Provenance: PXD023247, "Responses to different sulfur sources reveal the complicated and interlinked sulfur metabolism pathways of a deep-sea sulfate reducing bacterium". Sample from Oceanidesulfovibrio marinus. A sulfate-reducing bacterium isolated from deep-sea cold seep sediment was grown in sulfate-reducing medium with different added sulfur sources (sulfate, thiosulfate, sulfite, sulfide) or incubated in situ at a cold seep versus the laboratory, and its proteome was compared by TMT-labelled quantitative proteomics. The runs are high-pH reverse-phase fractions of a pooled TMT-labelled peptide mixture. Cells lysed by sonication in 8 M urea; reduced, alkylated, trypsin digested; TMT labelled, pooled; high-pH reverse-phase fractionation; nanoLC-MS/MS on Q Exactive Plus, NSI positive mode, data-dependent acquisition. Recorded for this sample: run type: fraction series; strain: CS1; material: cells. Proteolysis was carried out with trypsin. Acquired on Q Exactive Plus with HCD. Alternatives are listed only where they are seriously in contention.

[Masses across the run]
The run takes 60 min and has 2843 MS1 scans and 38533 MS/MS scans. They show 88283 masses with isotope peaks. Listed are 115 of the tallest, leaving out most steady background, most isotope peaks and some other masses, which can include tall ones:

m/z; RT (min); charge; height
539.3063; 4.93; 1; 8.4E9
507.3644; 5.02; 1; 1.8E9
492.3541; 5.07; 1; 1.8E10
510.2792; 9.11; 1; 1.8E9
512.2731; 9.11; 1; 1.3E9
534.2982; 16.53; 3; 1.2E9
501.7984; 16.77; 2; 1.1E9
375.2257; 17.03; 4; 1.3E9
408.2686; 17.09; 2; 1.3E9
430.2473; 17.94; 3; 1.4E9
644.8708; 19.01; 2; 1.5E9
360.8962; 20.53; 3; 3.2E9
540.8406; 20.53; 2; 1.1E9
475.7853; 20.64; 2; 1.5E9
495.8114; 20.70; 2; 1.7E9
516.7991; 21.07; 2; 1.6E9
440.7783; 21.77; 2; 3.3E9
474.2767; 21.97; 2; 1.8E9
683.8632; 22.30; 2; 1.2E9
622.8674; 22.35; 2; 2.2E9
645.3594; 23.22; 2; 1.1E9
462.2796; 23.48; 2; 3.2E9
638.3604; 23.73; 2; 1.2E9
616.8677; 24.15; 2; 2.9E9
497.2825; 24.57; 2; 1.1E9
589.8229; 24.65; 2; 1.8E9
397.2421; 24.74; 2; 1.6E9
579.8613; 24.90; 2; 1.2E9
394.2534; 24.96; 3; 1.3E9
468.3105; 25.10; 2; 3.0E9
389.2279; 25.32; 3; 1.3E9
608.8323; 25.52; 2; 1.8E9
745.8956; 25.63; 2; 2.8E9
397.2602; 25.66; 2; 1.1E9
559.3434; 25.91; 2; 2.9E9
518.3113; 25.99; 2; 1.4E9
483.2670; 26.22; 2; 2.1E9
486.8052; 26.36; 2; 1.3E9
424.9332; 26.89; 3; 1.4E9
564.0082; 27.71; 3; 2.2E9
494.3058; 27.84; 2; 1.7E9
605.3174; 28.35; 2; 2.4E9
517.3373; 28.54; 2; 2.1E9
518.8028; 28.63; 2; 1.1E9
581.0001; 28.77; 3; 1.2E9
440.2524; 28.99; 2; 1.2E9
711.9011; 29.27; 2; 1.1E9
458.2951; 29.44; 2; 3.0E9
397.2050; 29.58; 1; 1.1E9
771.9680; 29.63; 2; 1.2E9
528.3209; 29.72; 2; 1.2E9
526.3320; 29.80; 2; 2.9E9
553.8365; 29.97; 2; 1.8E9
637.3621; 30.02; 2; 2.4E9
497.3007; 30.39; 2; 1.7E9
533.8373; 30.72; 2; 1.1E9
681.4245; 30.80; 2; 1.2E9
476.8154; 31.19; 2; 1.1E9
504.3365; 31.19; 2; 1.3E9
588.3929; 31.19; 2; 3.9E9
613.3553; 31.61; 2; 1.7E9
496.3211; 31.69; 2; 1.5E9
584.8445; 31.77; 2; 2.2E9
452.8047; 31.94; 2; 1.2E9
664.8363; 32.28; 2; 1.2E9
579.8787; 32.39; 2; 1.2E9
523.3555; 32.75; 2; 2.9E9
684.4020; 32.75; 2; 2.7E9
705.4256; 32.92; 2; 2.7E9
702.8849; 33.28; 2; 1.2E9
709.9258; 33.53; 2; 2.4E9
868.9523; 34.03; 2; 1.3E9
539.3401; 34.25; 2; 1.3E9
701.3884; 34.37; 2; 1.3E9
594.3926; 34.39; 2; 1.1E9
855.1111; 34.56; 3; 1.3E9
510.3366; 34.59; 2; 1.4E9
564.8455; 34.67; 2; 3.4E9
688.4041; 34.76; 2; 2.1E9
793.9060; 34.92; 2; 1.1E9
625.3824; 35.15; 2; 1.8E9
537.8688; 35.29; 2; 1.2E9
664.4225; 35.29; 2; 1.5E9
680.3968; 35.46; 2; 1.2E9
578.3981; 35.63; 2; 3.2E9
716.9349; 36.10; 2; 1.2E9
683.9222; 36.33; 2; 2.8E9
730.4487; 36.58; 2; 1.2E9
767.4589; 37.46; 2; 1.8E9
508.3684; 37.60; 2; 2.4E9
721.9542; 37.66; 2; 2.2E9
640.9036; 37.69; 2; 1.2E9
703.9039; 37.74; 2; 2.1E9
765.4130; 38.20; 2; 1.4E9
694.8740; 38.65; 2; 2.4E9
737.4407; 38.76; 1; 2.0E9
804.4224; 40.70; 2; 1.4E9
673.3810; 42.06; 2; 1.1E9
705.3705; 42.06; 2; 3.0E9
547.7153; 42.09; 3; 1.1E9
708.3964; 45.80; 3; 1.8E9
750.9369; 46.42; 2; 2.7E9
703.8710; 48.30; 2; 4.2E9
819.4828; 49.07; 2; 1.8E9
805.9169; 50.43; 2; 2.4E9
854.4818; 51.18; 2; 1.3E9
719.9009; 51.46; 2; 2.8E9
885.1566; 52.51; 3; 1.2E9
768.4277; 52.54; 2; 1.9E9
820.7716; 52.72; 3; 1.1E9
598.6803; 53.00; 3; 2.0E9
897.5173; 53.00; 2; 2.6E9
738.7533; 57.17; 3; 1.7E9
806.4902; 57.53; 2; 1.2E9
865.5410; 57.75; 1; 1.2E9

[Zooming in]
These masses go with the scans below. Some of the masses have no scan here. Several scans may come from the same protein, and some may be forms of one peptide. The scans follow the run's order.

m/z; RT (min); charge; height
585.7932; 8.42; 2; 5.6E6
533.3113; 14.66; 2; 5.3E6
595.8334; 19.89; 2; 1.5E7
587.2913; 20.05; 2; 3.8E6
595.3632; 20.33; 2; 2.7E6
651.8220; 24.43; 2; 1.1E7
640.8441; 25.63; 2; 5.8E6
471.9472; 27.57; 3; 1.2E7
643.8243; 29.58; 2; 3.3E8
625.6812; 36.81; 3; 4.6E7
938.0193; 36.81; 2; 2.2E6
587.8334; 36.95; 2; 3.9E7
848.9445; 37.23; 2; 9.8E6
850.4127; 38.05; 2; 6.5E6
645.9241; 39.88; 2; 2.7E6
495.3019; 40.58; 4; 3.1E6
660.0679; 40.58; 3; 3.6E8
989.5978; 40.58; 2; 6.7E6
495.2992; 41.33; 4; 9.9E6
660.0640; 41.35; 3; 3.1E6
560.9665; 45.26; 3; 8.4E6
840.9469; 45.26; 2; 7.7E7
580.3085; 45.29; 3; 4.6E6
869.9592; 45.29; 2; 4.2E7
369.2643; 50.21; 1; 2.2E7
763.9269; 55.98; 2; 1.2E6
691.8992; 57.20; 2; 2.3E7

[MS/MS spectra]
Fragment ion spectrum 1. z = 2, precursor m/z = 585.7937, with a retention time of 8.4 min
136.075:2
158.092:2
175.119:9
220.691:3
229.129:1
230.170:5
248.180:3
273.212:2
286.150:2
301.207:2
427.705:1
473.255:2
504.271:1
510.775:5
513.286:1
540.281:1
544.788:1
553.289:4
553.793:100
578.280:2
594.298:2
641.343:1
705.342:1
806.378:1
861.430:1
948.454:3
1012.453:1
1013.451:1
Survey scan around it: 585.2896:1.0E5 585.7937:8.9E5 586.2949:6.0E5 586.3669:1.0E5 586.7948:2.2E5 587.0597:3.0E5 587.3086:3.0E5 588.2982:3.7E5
Candidate: (tmt)-AM(ox)EQYGAR
Match probability: 0.90
Close rivals: n/a
Protein: Disulfide reductase (DQK91_21720, A0A6P1ZBR9)
Ion assignments: 136.08: immonium Y, 158.09: y1-NH3, 175.12: y1, 229.13: y2-NH3, 230.17: cleaved tag, 273.21: a1, 286.15: y3-NH3, 301.21: b1, 513.29: b3-CH4SO, 553.79: precursor-CH4SO++, 594.30: y5, 641.34: b4-CH4SO, 705.34: b4, 806.38: y7-CH4SO, 861.43: b6-CH4SO

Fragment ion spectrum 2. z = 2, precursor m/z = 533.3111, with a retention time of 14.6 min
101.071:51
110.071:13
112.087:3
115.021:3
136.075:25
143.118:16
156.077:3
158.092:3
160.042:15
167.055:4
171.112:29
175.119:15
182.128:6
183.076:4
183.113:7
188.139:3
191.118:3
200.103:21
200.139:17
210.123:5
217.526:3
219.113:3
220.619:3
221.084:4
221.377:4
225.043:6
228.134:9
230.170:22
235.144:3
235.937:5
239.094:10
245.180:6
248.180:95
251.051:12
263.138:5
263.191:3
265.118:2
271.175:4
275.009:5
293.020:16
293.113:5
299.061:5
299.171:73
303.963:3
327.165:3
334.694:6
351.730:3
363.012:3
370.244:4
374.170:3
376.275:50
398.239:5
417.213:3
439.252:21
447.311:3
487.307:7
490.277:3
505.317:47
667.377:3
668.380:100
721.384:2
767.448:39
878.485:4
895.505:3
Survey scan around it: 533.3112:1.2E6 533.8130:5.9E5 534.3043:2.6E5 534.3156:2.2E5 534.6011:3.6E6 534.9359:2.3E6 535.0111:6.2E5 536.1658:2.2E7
Candidate: VAQVYEK(tmt)
Match probability: 0.98
Close rivals: n/a
Protein: Disulfide reductase (DQK91_21720, A0A6P1ZBR9)
Ion assignments: 101.07: immonium Q, 136.08: immonium Y, 143.12: a2, 171.11: b2, 200.10: int. AQ, 200.14: int. QV-CO, 228.13: int. QV, 230.17: cleaved tag, 235.14: int. VY-CO, 263.14: int. VY, 265.12: int. YE-CO, 271.18: a3, 293.11: int. YE, 299.17: b3, 370.24: a4, 376.28: y1, 398.24: b4, 439.25: y5-H2O++, 487.31: y2-H2O, 505.32: y2, 668.38: y3, 767.45: y4, 878.49: y5-NH3, 895.51: y5

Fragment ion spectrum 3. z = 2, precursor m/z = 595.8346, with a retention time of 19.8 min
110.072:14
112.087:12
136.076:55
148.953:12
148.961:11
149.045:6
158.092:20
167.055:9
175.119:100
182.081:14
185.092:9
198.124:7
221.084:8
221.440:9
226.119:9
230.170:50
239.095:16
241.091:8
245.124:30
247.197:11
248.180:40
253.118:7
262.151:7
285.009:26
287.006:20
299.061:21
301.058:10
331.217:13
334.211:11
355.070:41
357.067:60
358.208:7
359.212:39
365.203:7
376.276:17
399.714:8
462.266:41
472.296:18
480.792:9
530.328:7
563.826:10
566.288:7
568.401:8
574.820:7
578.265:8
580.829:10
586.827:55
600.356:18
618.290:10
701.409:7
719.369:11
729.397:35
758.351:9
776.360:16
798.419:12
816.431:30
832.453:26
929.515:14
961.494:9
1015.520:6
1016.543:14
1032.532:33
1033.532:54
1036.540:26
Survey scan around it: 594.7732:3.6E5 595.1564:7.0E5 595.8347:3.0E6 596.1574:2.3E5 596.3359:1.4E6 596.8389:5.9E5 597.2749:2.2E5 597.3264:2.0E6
Candidate: (tmt)-ELQESLSR
Match probability: 0.99
Close rivals: n/a
Protein: Protein phosphatase CheZ (DQK91_07090, A0A6P1ZK76)
Ion assignments: 112.09: immonium R-NH3, 158.09: y1-NH3, 175.12: y1, 230.17: cleaved tag, 245.12: y2-NH3, 262.15: y2, 331.22: a1, 358.21: y3-NH3, 359.21: b1, 462.27: y4, 472.30: b2, 586.83: precursor-H2O++, 600.36: b3, 719.37: y6, 729.40: b4, 798.42: b5-H2O, 816.43: b5, 832.45: y7, 929.52: b6, 1016.54: b7

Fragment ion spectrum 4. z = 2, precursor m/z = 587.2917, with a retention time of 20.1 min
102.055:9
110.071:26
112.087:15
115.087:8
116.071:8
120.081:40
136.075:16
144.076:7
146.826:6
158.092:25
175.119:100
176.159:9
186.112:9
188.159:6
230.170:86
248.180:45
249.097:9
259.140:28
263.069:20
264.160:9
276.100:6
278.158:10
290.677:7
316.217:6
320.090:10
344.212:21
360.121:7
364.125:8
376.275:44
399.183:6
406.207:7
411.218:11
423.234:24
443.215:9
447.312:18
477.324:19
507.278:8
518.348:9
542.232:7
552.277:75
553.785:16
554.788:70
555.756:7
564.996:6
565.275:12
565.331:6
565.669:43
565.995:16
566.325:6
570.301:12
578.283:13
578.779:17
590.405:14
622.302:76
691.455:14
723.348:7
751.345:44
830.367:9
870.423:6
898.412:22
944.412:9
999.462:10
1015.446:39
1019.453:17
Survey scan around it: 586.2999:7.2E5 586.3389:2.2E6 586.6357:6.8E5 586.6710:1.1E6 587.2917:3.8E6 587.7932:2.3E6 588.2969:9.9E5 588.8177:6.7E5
Candidate: (tmt)-NYDEFTR
Match probability: 0.99
Close rivals: n/a
Protein: Disulfide reductase (DQK91_21720, A0A6P1ZBR9)
Ion assignments: 102.06: immonium E, 112.09: immonium R-NH3, 120.08: immonium F, 136.08: immonium Y, 158.09: y1-NH3, 175.12: y1, 230.17: cleaved tag, 259.14: y2-NH3, 316.22: a1, 344.21: b1, 406.21: y3-NH3, 423.23: y3, 507.28: b2, 552.28: y4, 578.28: precursor-H2O++, 578.78: precursor-NH3++, 622.30: b3, 723.35: a4, 751.35: b4, 830.37: y6, 870.42: a5, 898.41: b5, 999.46: b6

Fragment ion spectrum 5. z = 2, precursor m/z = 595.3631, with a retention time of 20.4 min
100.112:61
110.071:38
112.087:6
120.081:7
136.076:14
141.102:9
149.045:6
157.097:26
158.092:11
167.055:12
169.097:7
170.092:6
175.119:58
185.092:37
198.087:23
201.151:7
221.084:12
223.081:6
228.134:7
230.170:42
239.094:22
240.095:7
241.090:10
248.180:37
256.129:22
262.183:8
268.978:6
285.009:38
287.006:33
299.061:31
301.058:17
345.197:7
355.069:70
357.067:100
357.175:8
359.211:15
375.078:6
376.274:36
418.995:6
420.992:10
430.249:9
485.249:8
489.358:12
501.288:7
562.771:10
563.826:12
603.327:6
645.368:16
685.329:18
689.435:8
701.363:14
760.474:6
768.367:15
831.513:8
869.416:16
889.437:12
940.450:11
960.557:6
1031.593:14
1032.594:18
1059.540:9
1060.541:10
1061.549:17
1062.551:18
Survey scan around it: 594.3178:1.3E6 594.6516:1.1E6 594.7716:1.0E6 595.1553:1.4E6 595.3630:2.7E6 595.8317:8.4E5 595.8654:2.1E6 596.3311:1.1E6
Candidate: (tmt)-EAAAEIK(tmt)
Match probability: 0.60
Close rivals: (tmt)-EAAAELK(tmt) (0.30)
Mass alone cannot separate the I and L versions.
Protein: Adenylosuccinate lyase (DQK91_02565, A0A6P1ZM09)
Ion assignments, taking the likeliest candidate: 230.17: cleaved tag, 359.21: b1, 376.27: y1, 430.25: b2, 489.36: y2, 501.29: b3, 689.44: y4, 701.36: b5, 760.47: y5, 831.51: y6

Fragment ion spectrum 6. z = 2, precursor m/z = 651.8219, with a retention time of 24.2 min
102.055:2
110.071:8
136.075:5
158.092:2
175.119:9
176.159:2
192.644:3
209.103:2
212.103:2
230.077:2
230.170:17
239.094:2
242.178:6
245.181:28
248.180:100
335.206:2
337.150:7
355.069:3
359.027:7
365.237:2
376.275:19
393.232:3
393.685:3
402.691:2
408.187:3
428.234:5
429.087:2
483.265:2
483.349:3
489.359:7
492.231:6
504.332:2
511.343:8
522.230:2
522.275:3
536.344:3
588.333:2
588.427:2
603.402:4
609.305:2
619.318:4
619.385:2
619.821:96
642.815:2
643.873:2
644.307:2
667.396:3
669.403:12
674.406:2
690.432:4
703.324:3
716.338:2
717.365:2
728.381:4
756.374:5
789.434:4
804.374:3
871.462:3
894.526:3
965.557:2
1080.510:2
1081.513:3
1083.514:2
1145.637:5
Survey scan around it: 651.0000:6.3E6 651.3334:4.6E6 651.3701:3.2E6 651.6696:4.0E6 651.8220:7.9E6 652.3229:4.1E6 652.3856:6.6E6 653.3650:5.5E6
Candidate: (tmt)-YESFPM(ox)AGR
Match probability: 0.90
Close rivals: n/a
Protein: Adenylosuccinate lyase (DQK91_02565, A0A6P1ZM09)
Ion assignments: 102.06: immonium E, 136.08: immonium Y, 158.09: y1-NH3, 175.12: y1, 230.17: cleaved tag, 365.24: a1, 393.23: b1, 483.27: y5-CH4SO, 522.28: b2, 609.31: b3, 619.82: precursor-CH4SO++, 642.82: precursor-H2O++, 717.37: y7-CH4SO, 728.38: a4, 756.37: b4
Probable co-eluting peptide: (tmt)-M(ox)DPNTLDNDSNLK(tmt)/3 at m/z 651.00, with 376.28: y1, 489.36: y2, 492.23: b2, 603.40: y3, 690.43: y4, 703.32: b4, 804.37: b5

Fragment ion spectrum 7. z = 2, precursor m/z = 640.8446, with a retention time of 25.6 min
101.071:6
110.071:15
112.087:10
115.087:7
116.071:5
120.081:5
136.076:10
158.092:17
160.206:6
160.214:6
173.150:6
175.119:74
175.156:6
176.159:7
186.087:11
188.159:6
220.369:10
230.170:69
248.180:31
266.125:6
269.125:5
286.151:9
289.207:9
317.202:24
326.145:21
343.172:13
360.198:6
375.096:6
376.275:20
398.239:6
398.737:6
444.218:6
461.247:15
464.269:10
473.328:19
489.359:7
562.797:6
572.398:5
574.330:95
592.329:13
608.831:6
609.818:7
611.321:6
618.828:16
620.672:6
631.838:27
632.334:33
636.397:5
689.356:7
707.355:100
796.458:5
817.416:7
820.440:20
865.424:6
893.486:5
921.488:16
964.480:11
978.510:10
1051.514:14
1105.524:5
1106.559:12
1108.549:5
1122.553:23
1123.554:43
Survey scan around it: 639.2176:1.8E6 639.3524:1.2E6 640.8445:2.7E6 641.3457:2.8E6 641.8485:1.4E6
Candidate: (tmt)-SFQDLTGQR
Match probability: 0.99
Close rivals: n/a
Protein: Protein phosphatase CheZ (DQK91_07090, A0A6P1ZK76)
Ion assignments: 101.07: immonium Q, 112.09: immonium R-NH3, 120.08: immonium F, 158.09: y1-NH3, 175.12: y1, 186.09: int. GQ, 230.17: cleaved tag, 286.15: y2-NH3, 289.21: a1, 317.20: b1, 343.17: y3-NH3, 360.20: y3, 444.22: y4-NH3, 461.25: y4, 464.27: b2, 574.33: y5, 592.33: b3, 631.84: precursor-H2O++, 632.33: precursor-NH3++, 689.36: y6, 707.36: b4, 817.42: y7, 820.44: b5, 893.49: a6, 921.49: b6, 964.48: y8, 978.51: b7, 1106.56: b8

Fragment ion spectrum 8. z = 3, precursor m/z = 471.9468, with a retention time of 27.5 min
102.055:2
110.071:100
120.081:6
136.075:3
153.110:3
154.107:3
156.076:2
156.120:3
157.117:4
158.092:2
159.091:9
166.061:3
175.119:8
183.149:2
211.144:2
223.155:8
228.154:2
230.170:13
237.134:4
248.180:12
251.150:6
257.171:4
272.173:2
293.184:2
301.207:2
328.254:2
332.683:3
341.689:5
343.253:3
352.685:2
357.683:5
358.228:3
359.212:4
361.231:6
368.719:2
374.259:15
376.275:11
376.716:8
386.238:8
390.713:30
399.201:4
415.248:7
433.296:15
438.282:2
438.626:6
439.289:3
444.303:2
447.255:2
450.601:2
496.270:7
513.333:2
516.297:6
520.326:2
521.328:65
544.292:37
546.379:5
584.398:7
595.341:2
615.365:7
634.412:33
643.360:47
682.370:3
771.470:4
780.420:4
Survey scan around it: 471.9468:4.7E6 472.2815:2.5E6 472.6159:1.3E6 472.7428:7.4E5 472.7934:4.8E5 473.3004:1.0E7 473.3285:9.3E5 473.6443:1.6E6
Candidate: (tmt)-EHVSWIGK(tmt)
Match probability: 0.99
Close rivals: n/a
Protein: Disulfide reductase (DQK91_21720, A0A6P1ZBR9)
Ion assignments: 102.06: immonium E, 110.07: immonium H, 159.09: immonium W, 230.17: cleaved tag, 332.68: b4-H2O++, 341.69: b4++, 359.21: b1, 376.28: y1, 433.30: y2, 496.27: b2, 546.38: y3, 595.34: b3, 682.37: b4

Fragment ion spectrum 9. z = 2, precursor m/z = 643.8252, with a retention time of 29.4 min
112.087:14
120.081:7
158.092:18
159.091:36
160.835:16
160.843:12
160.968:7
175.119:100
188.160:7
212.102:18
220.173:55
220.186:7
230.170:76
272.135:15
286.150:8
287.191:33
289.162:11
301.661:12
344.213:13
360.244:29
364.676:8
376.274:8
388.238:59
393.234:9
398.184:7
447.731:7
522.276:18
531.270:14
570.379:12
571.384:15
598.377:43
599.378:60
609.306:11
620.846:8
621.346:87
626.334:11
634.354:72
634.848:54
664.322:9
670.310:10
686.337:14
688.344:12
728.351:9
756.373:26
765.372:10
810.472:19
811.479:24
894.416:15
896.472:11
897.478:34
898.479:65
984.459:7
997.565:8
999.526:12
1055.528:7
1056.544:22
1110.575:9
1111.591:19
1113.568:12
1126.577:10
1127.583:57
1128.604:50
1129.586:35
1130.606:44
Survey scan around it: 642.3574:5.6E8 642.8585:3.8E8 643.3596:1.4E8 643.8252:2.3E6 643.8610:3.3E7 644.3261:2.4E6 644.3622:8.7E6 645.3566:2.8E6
Against scan 6, this peptide measures about 15.99 Da lighter. Shared peaks include that scan's b1, b2, b3, b4 and y1.
Candidate: (tmt)-YESFPMAGR
Match probability: 0.99
Close rivals: n/a
Protein: Adenylosuccinate lyase (DQK91_02565, A0A6P1ZM09)
Ion assignments: 112.09: immonium R-NH3, 120.08: immonium F, 158.09: y1-NH3, 175.12: y1, 230.17: cleaved tag, 286.15: y3-NH3, 393.23: b1, 522.28: b2, 531.27: y5, 609.31: b3, 756.37: b4, 765.37: y7, 894.42: y8, 984.46: b6

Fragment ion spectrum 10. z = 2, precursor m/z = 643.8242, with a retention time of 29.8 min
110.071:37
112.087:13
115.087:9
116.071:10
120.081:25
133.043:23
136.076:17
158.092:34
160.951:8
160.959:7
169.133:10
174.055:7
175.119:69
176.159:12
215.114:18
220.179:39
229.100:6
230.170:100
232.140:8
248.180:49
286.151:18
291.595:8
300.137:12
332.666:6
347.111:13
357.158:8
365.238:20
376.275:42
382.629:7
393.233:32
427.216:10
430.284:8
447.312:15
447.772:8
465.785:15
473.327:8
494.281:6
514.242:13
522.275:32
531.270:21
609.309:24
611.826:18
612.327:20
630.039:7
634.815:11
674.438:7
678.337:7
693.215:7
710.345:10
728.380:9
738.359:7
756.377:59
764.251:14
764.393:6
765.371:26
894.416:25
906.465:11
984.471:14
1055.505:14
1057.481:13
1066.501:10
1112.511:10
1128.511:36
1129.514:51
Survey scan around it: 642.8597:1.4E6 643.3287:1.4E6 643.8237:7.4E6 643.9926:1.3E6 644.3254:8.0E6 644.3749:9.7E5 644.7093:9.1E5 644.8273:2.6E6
The same precursor as scan 9 and at about the same time. Shared peaks include scan 9's b2, b3, b4, b6, y1, y5, y7 and y8.
Candidate: (tmt)-YESFPMAGR
Match probability: 0.99
Close rivals: n/a
Protein: Adenylosuccinate lyase (DQK91_02565, A0A6P1ZM09)
Ion assignments: 112.09: immonium R-NH3, 120.08: immonium F, 136.08: immonium Y, 158.09: y1-NH3, 175.12: y1, 215.11: y2-NH3, 229.10: int. PM, 230.17: cleaved tag, 232.14: y2, 286.15: y3-NH3, 300.14: int. PMA, 357.16: int. PMAG, 365.24: a1, 393.23: b1, 494.28: a2, 514.24: y5-NH3, 522.28: b2, 531.27: y5, 609.31: b3, 634.82: precursor-H2O++, 678.34: y6, 728.38: a4, 738.36: b4-H2O, 756.38: b4, 765.37: y7, 894.42: y8, 984.47: b6, 1055.51: b7

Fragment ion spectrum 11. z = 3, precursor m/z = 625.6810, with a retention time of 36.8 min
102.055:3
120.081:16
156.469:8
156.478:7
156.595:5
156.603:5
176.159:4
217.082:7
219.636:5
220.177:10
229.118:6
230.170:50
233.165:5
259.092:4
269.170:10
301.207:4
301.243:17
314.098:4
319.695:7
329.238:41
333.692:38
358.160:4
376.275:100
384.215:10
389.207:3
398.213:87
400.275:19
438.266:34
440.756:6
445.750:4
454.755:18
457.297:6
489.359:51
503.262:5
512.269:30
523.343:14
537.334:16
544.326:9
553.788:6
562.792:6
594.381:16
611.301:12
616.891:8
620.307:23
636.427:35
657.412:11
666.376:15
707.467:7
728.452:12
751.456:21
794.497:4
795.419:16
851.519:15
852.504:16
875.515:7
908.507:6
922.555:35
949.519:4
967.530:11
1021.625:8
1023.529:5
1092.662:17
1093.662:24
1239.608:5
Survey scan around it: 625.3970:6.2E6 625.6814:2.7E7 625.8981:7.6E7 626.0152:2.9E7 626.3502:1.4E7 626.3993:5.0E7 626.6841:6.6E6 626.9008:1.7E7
Candidate: (tmt)-AHVEELDTDFIK(tmt)
Match probability: 0.99
Close rivals: n/a
Protein: Adenylosuccinate lyase (DQK91_02565, A0A6P1ZM09)
Ion assignments: 102.06: immonium E, 120.08: immonium F, 217.08: int. DT, 219.64: b2++, 229.12: int. VE, 230.17: cleaved tag, 259.09: int. EE, 269.17: b3++, 301.21: b1, 333.69: b4++, 358.16: int. VEE, 376.28: y1, 389.21: b5-H2O++, 398.21: b5++, 438.27: b2, 445.75: b6-H2O++, 454.76: b6++, 489.36: y2, 503.26: b7-H2O++, 512.27: b7++, 537.33: b3, 553.79: b8-H2O++, 562.79: b8++, 611.30: b9-H2O++, 620.31: b9++, 636.43: y3, 666.38: b4, 751.46: y4, 795.42: b5, 852.50: y5, 908.51: b6, 949.52: y6-H2O, 967.53: y6, 1023.53: b7, 1239.61: b9
Probable co-eluting peptide: (tmt)-VAGSLAFK(tmt)/2 at m/z 625.90, with 400.28: b2, 457.30: b3, 523.34: y2, 544.33: b4, 594.38: y3, 657.41: b5, 707.47: y4, 728.45: b6, 794.50: y5, 851.52: y6, 875.52: b7, 922.56: y7

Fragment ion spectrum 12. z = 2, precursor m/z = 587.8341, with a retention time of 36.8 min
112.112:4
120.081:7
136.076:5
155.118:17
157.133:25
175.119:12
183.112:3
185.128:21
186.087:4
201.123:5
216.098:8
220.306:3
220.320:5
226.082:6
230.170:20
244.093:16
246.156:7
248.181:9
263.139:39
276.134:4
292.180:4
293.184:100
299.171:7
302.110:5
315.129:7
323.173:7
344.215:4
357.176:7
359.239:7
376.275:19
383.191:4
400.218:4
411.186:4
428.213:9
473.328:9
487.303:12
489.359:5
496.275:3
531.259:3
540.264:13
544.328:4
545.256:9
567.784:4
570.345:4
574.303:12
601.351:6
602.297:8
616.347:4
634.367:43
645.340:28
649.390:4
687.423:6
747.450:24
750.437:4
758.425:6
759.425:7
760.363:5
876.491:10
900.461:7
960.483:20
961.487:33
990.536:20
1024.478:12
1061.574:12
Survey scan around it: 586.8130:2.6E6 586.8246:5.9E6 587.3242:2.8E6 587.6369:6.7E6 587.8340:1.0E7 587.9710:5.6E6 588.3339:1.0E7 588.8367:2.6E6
Candidate: IANEIFQLAR
Match probability: 0.99
Close rivals: n/a
Protein: Adenylosuccinate lyase (DQK91_02565, A0A6P1ZM09)
Ion assignments: 120.08: immonium F, 157.13: a2, 175.12: y1, 185.13: b2, 246.16: y2, 299.17: b3, 315.13: int. ANE, 357.18: int. NEI, 359.24: y3, 400.22: a4, 411.19: b4-NH3, 428.21: b4, 487.30: y4, 634.37: y5, 747.45: y6, 876.49: y7, 990.54: y8, 1061.57: y9

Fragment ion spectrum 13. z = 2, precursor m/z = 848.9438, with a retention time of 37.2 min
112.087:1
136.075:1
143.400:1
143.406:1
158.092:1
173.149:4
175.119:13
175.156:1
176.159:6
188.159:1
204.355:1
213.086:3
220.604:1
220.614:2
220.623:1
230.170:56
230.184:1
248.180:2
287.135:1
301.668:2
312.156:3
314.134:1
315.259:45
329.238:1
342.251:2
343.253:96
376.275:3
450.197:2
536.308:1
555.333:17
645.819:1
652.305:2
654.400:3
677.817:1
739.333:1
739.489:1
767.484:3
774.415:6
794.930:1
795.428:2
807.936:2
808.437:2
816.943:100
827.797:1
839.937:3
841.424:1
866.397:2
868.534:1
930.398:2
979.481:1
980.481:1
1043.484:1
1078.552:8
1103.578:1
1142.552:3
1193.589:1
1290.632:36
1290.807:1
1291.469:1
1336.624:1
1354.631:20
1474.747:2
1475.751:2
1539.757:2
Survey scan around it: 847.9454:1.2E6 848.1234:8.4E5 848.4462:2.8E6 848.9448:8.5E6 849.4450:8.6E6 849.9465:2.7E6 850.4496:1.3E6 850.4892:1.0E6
Candidate: (tmt)-IPDVITSM(ox)QYER
Match probability: 0.99
Close rivals: n/a
Protein: Disulfide reductase (DQK91_21720, A0A6P1ZBR9)
Ion assignments: 112.09: immonium R-NH3, 136.08: immonium Y, 158.09: y1-NH3, 175.12: y1, 213.09: int. PD, 230.17: cleaved tag, 287.14: y2-NH3, 312.16: int. PDV, 315.26: a1, 343.25: b1, 450.20: y3-NH3, 555.33: b3, 645.82: y11-CH4SO++, 654.40: b4, 677.82: y11++, 739.49: a5, 767.48: b5, 816.94: precursor-CH4SO++, 839.94: precursor-H2O++, 866.40: y7-CH4SO, 868.53: b6, 930.40: y7, 979.48: y8-CH4SO, 980.48: y8-CH4SO M+1, 1043.48: y8, 1078.55: y9-CH4SO, 1142.55: y9, 1290.63: y11-CH4SO, 1336.62: y11-H2O, 1354.63: y11

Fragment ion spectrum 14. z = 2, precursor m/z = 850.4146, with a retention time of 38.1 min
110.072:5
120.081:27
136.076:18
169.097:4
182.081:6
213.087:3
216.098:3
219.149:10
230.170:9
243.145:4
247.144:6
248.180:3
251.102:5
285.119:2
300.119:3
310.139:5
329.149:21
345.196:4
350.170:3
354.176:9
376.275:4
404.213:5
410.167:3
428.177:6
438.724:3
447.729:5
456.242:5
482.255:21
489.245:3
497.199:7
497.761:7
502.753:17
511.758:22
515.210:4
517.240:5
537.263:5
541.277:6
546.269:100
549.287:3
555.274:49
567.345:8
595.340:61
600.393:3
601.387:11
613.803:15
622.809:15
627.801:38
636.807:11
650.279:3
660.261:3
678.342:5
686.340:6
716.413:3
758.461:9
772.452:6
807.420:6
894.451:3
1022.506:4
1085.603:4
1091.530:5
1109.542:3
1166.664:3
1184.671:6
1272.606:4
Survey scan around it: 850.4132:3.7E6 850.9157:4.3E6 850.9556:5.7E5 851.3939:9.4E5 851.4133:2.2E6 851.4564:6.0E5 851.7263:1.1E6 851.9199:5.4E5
Candidate: (tmt)-DHIPDSQSYVFY
Match probability: 0.99
Close rivals: n/a
Protein: Disulfide reductase (DQK91_21720, A0A6P1ZBR9)
Ion assignments: 110.07: immonium H, 120.08: immonium F, 136.08: immonium Y, 182.08: y1, 213.09: int. PD, 216.10: int. SQ, 219.15: int. VF-CO, 230.17: cleaved tag, 247.14: int. VF, 251.10: int. SY, 300.12: int. PDS, 329.15: y2, 345.20: b1, 350.17: int. SYV, 428.18: int. PDSQ, 438.72: b6-H2O++, 447.73: b6++, 482.26: b2, 502.75: b7-H2O++, 511.76: b7++, 515.21: int. PDSQS, 546.27: b8-H2O++, 555.27: b8++, 567.35: a3, 595.34: b3, 627.80: b9-H2O++, 636.81: b9++, 686.34: b10++, 807.42: b5, 894.45: b6, 1022.51: b7, 1091.53: b8-H2O, 1109.54: b8, 1272.61: b9

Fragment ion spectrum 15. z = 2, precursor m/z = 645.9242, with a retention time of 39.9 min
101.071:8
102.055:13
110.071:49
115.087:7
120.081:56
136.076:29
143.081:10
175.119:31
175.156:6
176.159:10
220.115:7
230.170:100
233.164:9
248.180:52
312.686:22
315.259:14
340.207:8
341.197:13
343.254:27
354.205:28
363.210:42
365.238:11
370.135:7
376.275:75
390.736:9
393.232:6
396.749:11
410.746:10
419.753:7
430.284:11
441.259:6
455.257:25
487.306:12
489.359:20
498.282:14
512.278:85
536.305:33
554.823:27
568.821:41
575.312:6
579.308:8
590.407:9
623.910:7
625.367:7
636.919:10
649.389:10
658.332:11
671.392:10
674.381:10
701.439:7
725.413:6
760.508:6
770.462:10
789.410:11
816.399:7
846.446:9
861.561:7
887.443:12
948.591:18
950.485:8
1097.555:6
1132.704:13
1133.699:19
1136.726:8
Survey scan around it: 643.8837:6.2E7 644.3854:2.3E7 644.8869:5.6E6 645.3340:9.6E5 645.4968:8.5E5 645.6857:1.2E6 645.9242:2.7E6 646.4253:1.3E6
Candidate: (tmt)-LSTGLTLK(tmt)
Match probability: 0.99
Close rivals: n/a
Protein: Protein phosphatase CheZ (DQK91_07090, A0A6P1ZK76)
Ion assignments: 230.17: cleaved tag, 315.26: a1, 343.25: b1, 376.28: y1, 430.28: b2, 489.36: y2, 590.41: y3, 636.92: precursor-H2O++, 701.44: b5, 760.51: y5, 861.56: y6, 948.59: y7

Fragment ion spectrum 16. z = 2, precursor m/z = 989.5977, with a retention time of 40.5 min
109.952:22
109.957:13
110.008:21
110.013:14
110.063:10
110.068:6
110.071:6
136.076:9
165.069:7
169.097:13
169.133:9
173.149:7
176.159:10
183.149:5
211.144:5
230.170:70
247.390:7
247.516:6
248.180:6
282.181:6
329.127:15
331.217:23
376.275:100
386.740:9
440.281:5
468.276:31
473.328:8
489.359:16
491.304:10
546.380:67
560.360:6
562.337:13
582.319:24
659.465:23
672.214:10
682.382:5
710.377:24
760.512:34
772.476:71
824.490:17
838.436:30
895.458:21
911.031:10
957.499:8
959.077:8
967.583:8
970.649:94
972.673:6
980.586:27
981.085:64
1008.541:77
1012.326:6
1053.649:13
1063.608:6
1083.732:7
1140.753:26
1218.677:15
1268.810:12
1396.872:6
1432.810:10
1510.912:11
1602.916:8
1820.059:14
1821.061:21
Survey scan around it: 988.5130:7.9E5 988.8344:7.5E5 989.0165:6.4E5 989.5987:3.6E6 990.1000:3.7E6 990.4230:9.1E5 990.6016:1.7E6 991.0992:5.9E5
Candidate: (tmt)-THNQQGLPITLGLK(tmt)
Match probability: 0.99
Close rivals: n/a
Protein: Adenylosuccinate lyase (DQK91_02565, A0A6P1ZM09)
Ion assignments: 110.07: immonium H, 183.15: int. LP-CO, 211.14: int. LP, 230.17: cleaved tag, 331.22: b1, 376.28: y1, 440.28: a2, 468.28: b2, 489.36: y2, 546.38: y3, 582.32: b3, 659.47: y4, 682.38: a4, 710.38: b4, 760.51: y5, 824.49: y13++, 838.44: b5, 895.46: b6, 970.65: y7, 980.59: precursor-H2O++, 981.09: precursor-NH3++, 1008.54: b7, 1083.73: y8, 1140.75: y9, 1218.68: b9, 1268.81: y10, 1396.87: y11, 1432.81: b11, 1510.91: y12, 1602.92: b13

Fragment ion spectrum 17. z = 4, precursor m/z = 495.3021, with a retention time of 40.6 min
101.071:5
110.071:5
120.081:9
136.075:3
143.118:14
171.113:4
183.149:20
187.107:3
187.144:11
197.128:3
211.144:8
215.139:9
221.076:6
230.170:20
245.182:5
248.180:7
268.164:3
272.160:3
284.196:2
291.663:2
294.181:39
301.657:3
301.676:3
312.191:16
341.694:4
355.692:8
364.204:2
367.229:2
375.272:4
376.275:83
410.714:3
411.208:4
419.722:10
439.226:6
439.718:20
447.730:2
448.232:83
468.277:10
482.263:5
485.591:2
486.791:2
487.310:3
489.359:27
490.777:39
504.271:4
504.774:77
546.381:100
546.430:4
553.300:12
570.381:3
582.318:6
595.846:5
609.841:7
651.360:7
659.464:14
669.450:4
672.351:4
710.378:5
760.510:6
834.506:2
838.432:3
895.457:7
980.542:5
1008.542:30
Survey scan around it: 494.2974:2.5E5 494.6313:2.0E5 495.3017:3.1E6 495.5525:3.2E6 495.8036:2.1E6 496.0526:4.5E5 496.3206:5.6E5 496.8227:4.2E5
Same neutral mass as scan 16, at another charge and at about the same time. The peaks in common include scan 16's b5, b6, b7, y1, y2, y3, y4 and y5.
Candidate: (tmt)-THNQQGLPITLGLK(tmt)
Match probability: 0.99
Close rivals: n/a
Protein: Adenylosuccinate lyase (DQK91_02565, A0A6P1ZM09)
Ion assignments: 101.07: immonium Q, 110.07: immonium H, 143.12: int. GL-CO, 171.11: int. GL, 183.15: int. LP-CO, 187.14: int. IT-CO, 197.13: int. IT-H2O, 211.14: int. LP, 215.14: int. IT, 230.17: cleaved tag, 245.18: y2++, 268.16: int. GLP, 272.16: int. TLG, 284.20: int. LGL, 291.66: b3++, 294.18: int. PIT-H2O, 312.19: int. PIT, 355.69: b4++, 376.28: y1, 410.71: b5-H2O++, 411.21: b5-NH3++, 419.72: b5++, 439.23: b6-H2O++, 439.72: b6-NH3++, 448.23: b6++, 468.28: b2, 489.36: y2, 504.77: b7++, 546.38: y3, 553.30: b8++, 582.32: b3, 609.84: b9++, 651.36: b10-H2O++, 659.46: y4, 710.38: b4, 760.51: y5, 838.43: b5, 895.46: b6, 980.54: a7, 1008.54: b7

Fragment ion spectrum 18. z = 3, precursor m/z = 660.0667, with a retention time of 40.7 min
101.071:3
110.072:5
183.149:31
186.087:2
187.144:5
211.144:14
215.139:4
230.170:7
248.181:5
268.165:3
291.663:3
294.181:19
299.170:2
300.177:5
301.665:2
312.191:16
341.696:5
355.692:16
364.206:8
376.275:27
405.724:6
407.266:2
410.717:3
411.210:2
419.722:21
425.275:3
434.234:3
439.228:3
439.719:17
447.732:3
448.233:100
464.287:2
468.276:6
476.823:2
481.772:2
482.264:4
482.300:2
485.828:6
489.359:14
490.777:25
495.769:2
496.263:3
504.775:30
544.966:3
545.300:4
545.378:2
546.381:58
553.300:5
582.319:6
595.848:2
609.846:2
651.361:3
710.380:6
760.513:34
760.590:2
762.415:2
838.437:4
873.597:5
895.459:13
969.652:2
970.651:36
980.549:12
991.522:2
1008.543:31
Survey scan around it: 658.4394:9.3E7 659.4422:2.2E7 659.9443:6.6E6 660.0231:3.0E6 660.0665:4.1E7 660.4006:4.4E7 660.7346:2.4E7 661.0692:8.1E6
The same neutral mass as scan 17, in a different charge state and at about the same time. The peaks in common include that scan's b7, b7++, b8++, b9++, y1, y2, y3 and y5.
Candidate: (tmt)-THNQQGLPITLGLK(tmt)
Match probability: 0.99
Close rivals: n/a
Protein: Adenylosuccinate lyase (DQK91_02565, A0A6P1ZM09)
Ion assignments: 101.07: immonium Q, 110.07: immonium H, 183.15: int. LP-CO, 186.09: int. QG, 187.14: int. IT-CO, 211.14: int. LP, 215.14: int. IT, 230.17: cleaved tag, 268.17: int. GLP, 291.66: b3++, 294.18: int. PIT-H2O, 299.17: int. QGL, 312.19: int. PIT, 355.69: b4++, 376.28: y1, 410.72: b5-H2O++, 411.21: b5-NH3++, 419.72: b5++, 425.28: int. LPIT, 439.23: b6-H2O++, 439.72: b6-NH3++, 448.23: b6++, 468.28: b2, 476.82: y7-H2O++, 482.30: int. PITLG, 485.83: y7++, 489.36: y2, 495.77: b7-H2O++, 496.26: b7-NH3++, 504.78: b7++, 546.38: y3, 553.30: b8++, 582.32: b3, 609.85: b9++, 651.36: b10-H2O++, 710.38: b4, 760.51: y5, 838.44: b5, 873.60: y6, 895.46: b6, 970.65: y7, 980.55: a7, 991.52: b7-NH3, 1008.54: b7

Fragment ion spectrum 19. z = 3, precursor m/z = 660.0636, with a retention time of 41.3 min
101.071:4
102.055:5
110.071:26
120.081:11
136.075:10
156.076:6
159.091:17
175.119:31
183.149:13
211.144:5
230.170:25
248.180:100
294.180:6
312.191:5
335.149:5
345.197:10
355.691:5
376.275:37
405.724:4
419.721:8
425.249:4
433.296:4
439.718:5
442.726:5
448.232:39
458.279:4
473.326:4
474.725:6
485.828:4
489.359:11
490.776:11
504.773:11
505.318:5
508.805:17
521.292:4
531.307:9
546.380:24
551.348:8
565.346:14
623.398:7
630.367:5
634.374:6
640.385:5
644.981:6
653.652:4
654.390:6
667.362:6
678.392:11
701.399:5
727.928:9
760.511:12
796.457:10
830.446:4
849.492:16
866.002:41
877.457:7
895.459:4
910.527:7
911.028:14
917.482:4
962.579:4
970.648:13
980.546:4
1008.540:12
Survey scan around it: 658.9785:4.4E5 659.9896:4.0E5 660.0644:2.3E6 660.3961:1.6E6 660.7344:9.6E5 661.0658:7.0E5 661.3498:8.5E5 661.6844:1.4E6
Same precursor as scan 18. The peaks in common include scan 18's b7, b7++, y1, y2, y3, y5, y7 and y7++.
Candidate: (tmt)-THNQQGLPITLGLK(tmt)
Match probability: 0.90
Close rivals: n/a
Protein: Adenylosuccinate lyase (DQK91_02565, A0A6P1ZM09)
Ion assignments: 101.07: immonium Q, 110.07: immonium H, 230.17: cleaved tag, 294.18: int. PIT-H2O, 312.19: int. PIT, 355.69: b4++, 376.28: y1, 419.72: b5++, 439.72: b6-NH3++, 448.23: b6++, 485.83: y7++, 489.36: y2, 504.77: b7++, 546.38: y3, 654.39: precursor-NH3+++, 760.51: y5, 895.46: b6, 970.65: y7, 980.55: a7, 1008.54: b7

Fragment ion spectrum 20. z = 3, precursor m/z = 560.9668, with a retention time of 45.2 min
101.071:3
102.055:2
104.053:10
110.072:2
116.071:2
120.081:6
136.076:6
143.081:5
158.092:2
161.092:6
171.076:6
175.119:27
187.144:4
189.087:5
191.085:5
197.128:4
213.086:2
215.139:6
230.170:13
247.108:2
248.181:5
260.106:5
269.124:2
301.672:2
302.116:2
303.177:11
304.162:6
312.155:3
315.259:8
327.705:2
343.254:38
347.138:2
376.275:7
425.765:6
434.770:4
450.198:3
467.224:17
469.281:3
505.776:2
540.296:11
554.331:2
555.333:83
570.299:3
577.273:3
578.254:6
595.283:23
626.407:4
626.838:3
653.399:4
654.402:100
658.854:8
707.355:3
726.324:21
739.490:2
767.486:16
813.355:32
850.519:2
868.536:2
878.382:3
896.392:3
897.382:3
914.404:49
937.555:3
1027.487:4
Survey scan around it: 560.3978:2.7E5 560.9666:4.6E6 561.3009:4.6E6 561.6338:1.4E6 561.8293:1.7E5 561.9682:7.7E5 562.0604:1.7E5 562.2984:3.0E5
Compared with scan 13, the neutral mass is about 15.99 Da lighter. Recurring here: that scan's b1, b3, b4, b5, b6 and y1. Moved by the same mass: scan 13's y7 to 914.40, y8 to 1027.49.
Candidate: (tmt)-IPDVITSMQYER
Match probability: 0.99
Close rivals: n/a
Protein: Disulfide reductase (DQK91_21720, A0A6P1ZBR9)
Ion assignments: 101.07: immonium Q, 102.06: immonium E, 104.05: immonium M, 136.08: immonium Y, 158.09: y1-NH3, 161.09: int. TS-CO, 171.08: int. TS-H2O, 175.12: y1, 187.14: int. IT-CO, 189.09: int. TS, 197.13: int. IT-H2O, 213.09: int. PD, 215.14: int. IT, 230.17: cleaved tag, 260.11: int. MQ, 304.16: y2, 312.16: int. PDV, 315.26: a1, 343.25: b1, 347.14: int. SMQ, 450.20: y3-NH3, 467.22: y3, 555.33: b3, 577.27: y4-H2O, 578.25: y4-NH3, 595.28: y4, 626.41: a4, 654.40: b4, 726.32: y5, 739.49: a5, 767.49: b5, 813.36: y6, 850.52: b6-H2O, 868.54: b6, 896.39: y7-H2O, 897.38: y7-NH3, 914.40: y7, 937.56: b7-H2O, 1027.49: y8

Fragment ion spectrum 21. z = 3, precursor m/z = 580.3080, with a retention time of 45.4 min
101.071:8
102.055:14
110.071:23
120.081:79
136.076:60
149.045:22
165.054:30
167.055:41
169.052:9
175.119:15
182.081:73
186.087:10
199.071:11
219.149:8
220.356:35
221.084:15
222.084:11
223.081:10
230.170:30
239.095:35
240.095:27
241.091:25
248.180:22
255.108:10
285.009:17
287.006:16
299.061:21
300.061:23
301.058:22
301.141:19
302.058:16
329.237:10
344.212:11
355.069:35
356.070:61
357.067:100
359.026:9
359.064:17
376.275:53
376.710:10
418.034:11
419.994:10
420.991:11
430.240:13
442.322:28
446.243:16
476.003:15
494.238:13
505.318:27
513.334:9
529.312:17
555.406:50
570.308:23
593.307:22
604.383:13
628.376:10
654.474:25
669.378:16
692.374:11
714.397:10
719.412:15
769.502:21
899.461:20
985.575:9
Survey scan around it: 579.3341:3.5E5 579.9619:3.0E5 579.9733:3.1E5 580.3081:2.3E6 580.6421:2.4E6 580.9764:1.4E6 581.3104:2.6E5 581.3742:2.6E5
Candidate: (tmt)-NPEVTEFVVAM(ox)TR isolated at M+1
Match probability: 0.90
Close rivals: n/a
Protein: Adenylosuccinate lyase (DQK91_02565, A0A6P1ZM09)
Ion assignments: 102.06: immonium E, 120.08: immonium F, 175.12: y1, 230.17: cleaved tag, 344.21: b1, 430.24: y4-CH4SO, 494.24: y4, 529.31: y5-CH4SO, 570.31: b3, 593.31: y5, 628.38: y6-CH4SO, 669.38: b4, 692.37: y6, 899.46: b6

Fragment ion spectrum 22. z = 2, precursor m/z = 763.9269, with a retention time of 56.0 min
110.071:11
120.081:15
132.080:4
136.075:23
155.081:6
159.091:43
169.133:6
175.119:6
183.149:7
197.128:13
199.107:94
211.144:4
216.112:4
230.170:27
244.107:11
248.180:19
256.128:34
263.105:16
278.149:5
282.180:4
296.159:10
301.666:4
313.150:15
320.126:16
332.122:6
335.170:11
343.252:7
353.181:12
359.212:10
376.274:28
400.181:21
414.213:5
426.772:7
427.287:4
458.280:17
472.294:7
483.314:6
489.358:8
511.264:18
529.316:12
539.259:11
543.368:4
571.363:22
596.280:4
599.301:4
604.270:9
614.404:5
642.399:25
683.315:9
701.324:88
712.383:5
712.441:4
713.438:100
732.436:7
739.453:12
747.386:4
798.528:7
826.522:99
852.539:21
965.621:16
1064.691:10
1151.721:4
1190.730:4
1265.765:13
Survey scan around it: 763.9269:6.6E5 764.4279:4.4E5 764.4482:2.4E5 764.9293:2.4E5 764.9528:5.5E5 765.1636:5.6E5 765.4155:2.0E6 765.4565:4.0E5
Candidate: (tmt)-ELGLALPPTGWGS
Match probability: 0.99
Close rivals: n/a
Protein: Adenylosuccinate lyase (DQK91_02565, A0A6P1ZM09)
Ion assignments: 159.09: immonium W, 230.17: cleaved tag, 256.13: int. PTG, 278.15: int. PPT-H2O, 282.18: int. ALP, 296.16: int. PPT, 353.18: int. PPTG, 359.21: b1, 472.29: b2, 529.32: b3, 539.26: int. PPTGW, 596.28: int. PPTGWG, 604.27: y6, 614.40: a4, 642.40: b4, 683.32: y7-H2O, 701.32: y7, 713.44: b5, 798.53: a6, 826.52: b6

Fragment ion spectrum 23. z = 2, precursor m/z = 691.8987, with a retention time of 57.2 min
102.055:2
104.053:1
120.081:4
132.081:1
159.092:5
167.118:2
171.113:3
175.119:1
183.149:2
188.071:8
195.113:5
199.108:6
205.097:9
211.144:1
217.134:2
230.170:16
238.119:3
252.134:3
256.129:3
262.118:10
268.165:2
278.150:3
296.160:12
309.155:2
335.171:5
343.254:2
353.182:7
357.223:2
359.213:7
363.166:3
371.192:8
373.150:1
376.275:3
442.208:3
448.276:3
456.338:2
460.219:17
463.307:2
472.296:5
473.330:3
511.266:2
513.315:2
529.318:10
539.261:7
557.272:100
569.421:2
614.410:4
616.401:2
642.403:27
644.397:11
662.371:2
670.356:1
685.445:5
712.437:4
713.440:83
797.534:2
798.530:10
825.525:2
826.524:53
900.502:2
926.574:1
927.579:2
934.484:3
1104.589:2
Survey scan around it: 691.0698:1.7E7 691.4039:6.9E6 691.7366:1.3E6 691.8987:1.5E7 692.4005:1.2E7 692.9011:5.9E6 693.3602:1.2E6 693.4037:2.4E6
Relative to scan 22, this peptide measures about 144.06 Da lighter. The peaks in common include that scan's b1, b2, b3, b4, b5 and b6. Moved by the same mass: that scan's y6 to 460.22 (y4 here), y7 to 557.27 (y5 here).
Candidate: (tmt)-ELGLALPPTGW
Match probability: 0.99
Close rivals: n/a
Protein: Adenylosuccinate lyase (DQK91_02565, A0A6P1ZM09)
Ion assignments: 102.06: immonium E, 159.09: immonium W, 167.12: int. PP-CO, 171.11: int. LG, 183.15: int. LP-CO, 195.11: int. PP, 199.11: int. PT, 205.10: y1, 211.14: int. LP, 230.17: cleaved tag, 238.12: int. PTG-H2O, 256.13: int. PTG, 262.12: y2, 278.15: int. PPT-H2O, 296.16: int. PPT, 353.18: int. PPTG, 359.21: b1, 363.17: y3, 442.21: y4-H2O, 460.22: y4, 472.30: b2, 529.32: b3, 539.26: y5-H2O, 557.27: y5, 614.41: a4, 642.40: b4, 670.36: y6, 685.45: a5, 713.44: b5, 798.53: a6, 826.52: b6

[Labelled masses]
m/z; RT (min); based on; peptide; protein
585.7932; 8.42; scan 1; (tmt)-AM(ox)EQYGAR; Disulfide reductase (A0A6P1ZBR9)
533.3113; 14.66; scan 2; VAQVYEK(tmt); Disulfide reductase (A0A6P1ZBR9)
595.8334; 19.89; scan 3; (tmt)-ELQESLSR; Protein phosphatase CheZ (A0A6P1ZK76)
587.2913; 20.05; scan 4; (tmt)-NYDEFTR; Disulfide reductase (A0A6P1ZBR9)
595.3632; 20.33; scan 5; (tmt)-EAAAEIK(tmt) (I or L uncertain); Adenylosuccinate lyase (A0A6P1ZM09)
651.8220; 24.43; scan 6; (tmt)-YESFPM(ox)AGR; Adenylosuccinate lyase (A0A6P1ZM09)
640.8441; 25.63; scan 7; (tmt)-SFQDLTGQR; Protein phosphatase CheZ (A0A6P1ZK76)
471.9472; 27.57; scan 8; (tmt)-EHVSWIGK(tmt); Disulfide reductase (A0A6P1ZBR9)
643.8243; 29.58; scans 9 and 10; (tmt)-YESFPMAGR; Adenylosuccinate lyase (A0A6P1ZM09)
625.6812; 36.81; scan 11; (tmt)-AHVEELDTDFIK(tmt); Adenylosuccinate lyase (A0A6P1ZM09)
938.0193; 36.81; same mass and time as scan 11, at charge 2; (tmt)-AHVEELDTDFIK(tmt); Adenylosuccinate lyase (A0A6P1ZM09)
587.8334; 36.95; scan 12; IANEIFQLAR; Adenylosuccinate lyase (A0A6P1ZM09)
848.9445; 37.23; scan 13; (tmt)-IPDVITSM(ox)QYER; Disulfide reductase (A0A6P1ZBR9)
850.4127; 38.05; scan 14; (tmt)-DHIPDSQSYVFY; Disulfide reductase (A0A6P1ZBR9)
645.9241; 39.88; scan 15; (tmt)-LSTGLTLK(tmt); Protein phosphatase CheZ (A0A6P1ZK76)
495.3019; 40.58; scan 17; (tmt)-THNQQGLPITLGLK(tmt); Adenylosuccinate lyase (A0A6P1ZM09)
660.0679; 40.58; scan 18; (tmt)-THNQQGLPITLGLK(tmt); Adenylosuccinate lyase (A0A6P1ZM09)
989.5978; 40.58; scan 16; (tmt)-THNQQGLPITLGLK(tmt); Adenylosuccinate lyase (A0A6P1ZM09)
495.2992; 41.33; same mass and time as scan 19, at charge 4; (tmt)-THNQQGLPITLGLK(tmt); Adenylosuccinate lyase (A0A6P1ZM09)
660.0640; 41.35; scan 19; (tmt)-THNQQGLPITLGLK(tmt); Adenylosuccinate lyase (A0A6P1ZM09)
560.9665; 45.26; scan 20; (tmt)-IPDVITSMQYER; Disulfide reductase (A0A6P1ZBR9)
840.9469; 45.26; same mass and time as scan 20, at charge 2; (tmt)-IPDVITSMQYER; Disulfide reductase (A0A6P1ZBR9)
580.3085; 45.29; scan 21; (tmt)-NPEVTEFVVAM(ox)TR isolated at M+1; Adenylosuccinate lyase (A0A6P1ZM09)
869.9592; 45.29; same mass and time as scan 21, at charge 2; (tmt)-NPEVTEFVVAM(ox)TR isolated at M+1; Adenylosuccinate lyase (A0A6P1ZM09)
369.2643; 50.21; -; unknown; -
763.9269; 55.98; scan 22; (tmt)-ELGLALPPTGWGS; Adenylosuccinate lyase (A0A6P1ZM09)
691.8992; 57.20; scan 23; (tmt)-ELGLALPPTGW; Adenylosuccinate lyase (A0A6P1ZM09)

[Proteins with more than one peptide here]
- Scans 1, 2, 4, 8, 13, 14 and 20: 6 peptides of Disulfide reductase (DQK91_21720, A0A6P1ZBR9). These scans cover residues 98-105, 348-359, 418-429, 438-444, 446-453 and 459-465 of its 659 residues.
- Scans 3, 7 and 15: 3 peptides of Protein phosphatase CheZ (DQK91_07090, A0A6P1ZK76). These scans cover residues 34-41, 161-169 and 189-196 of its 242 residues.
- Scans 5, 6, 9, 10, 11, 12, 16, 17, 18, 19, 21, 22 and 23: 8 peptides of Adenylosuccinate lyase (DQK91_02565, A0A6P1ZM09). These scans cover residues 52-58, 61-72, 144-166, 217-229, 251-260 and 285-297 of its 460 residues.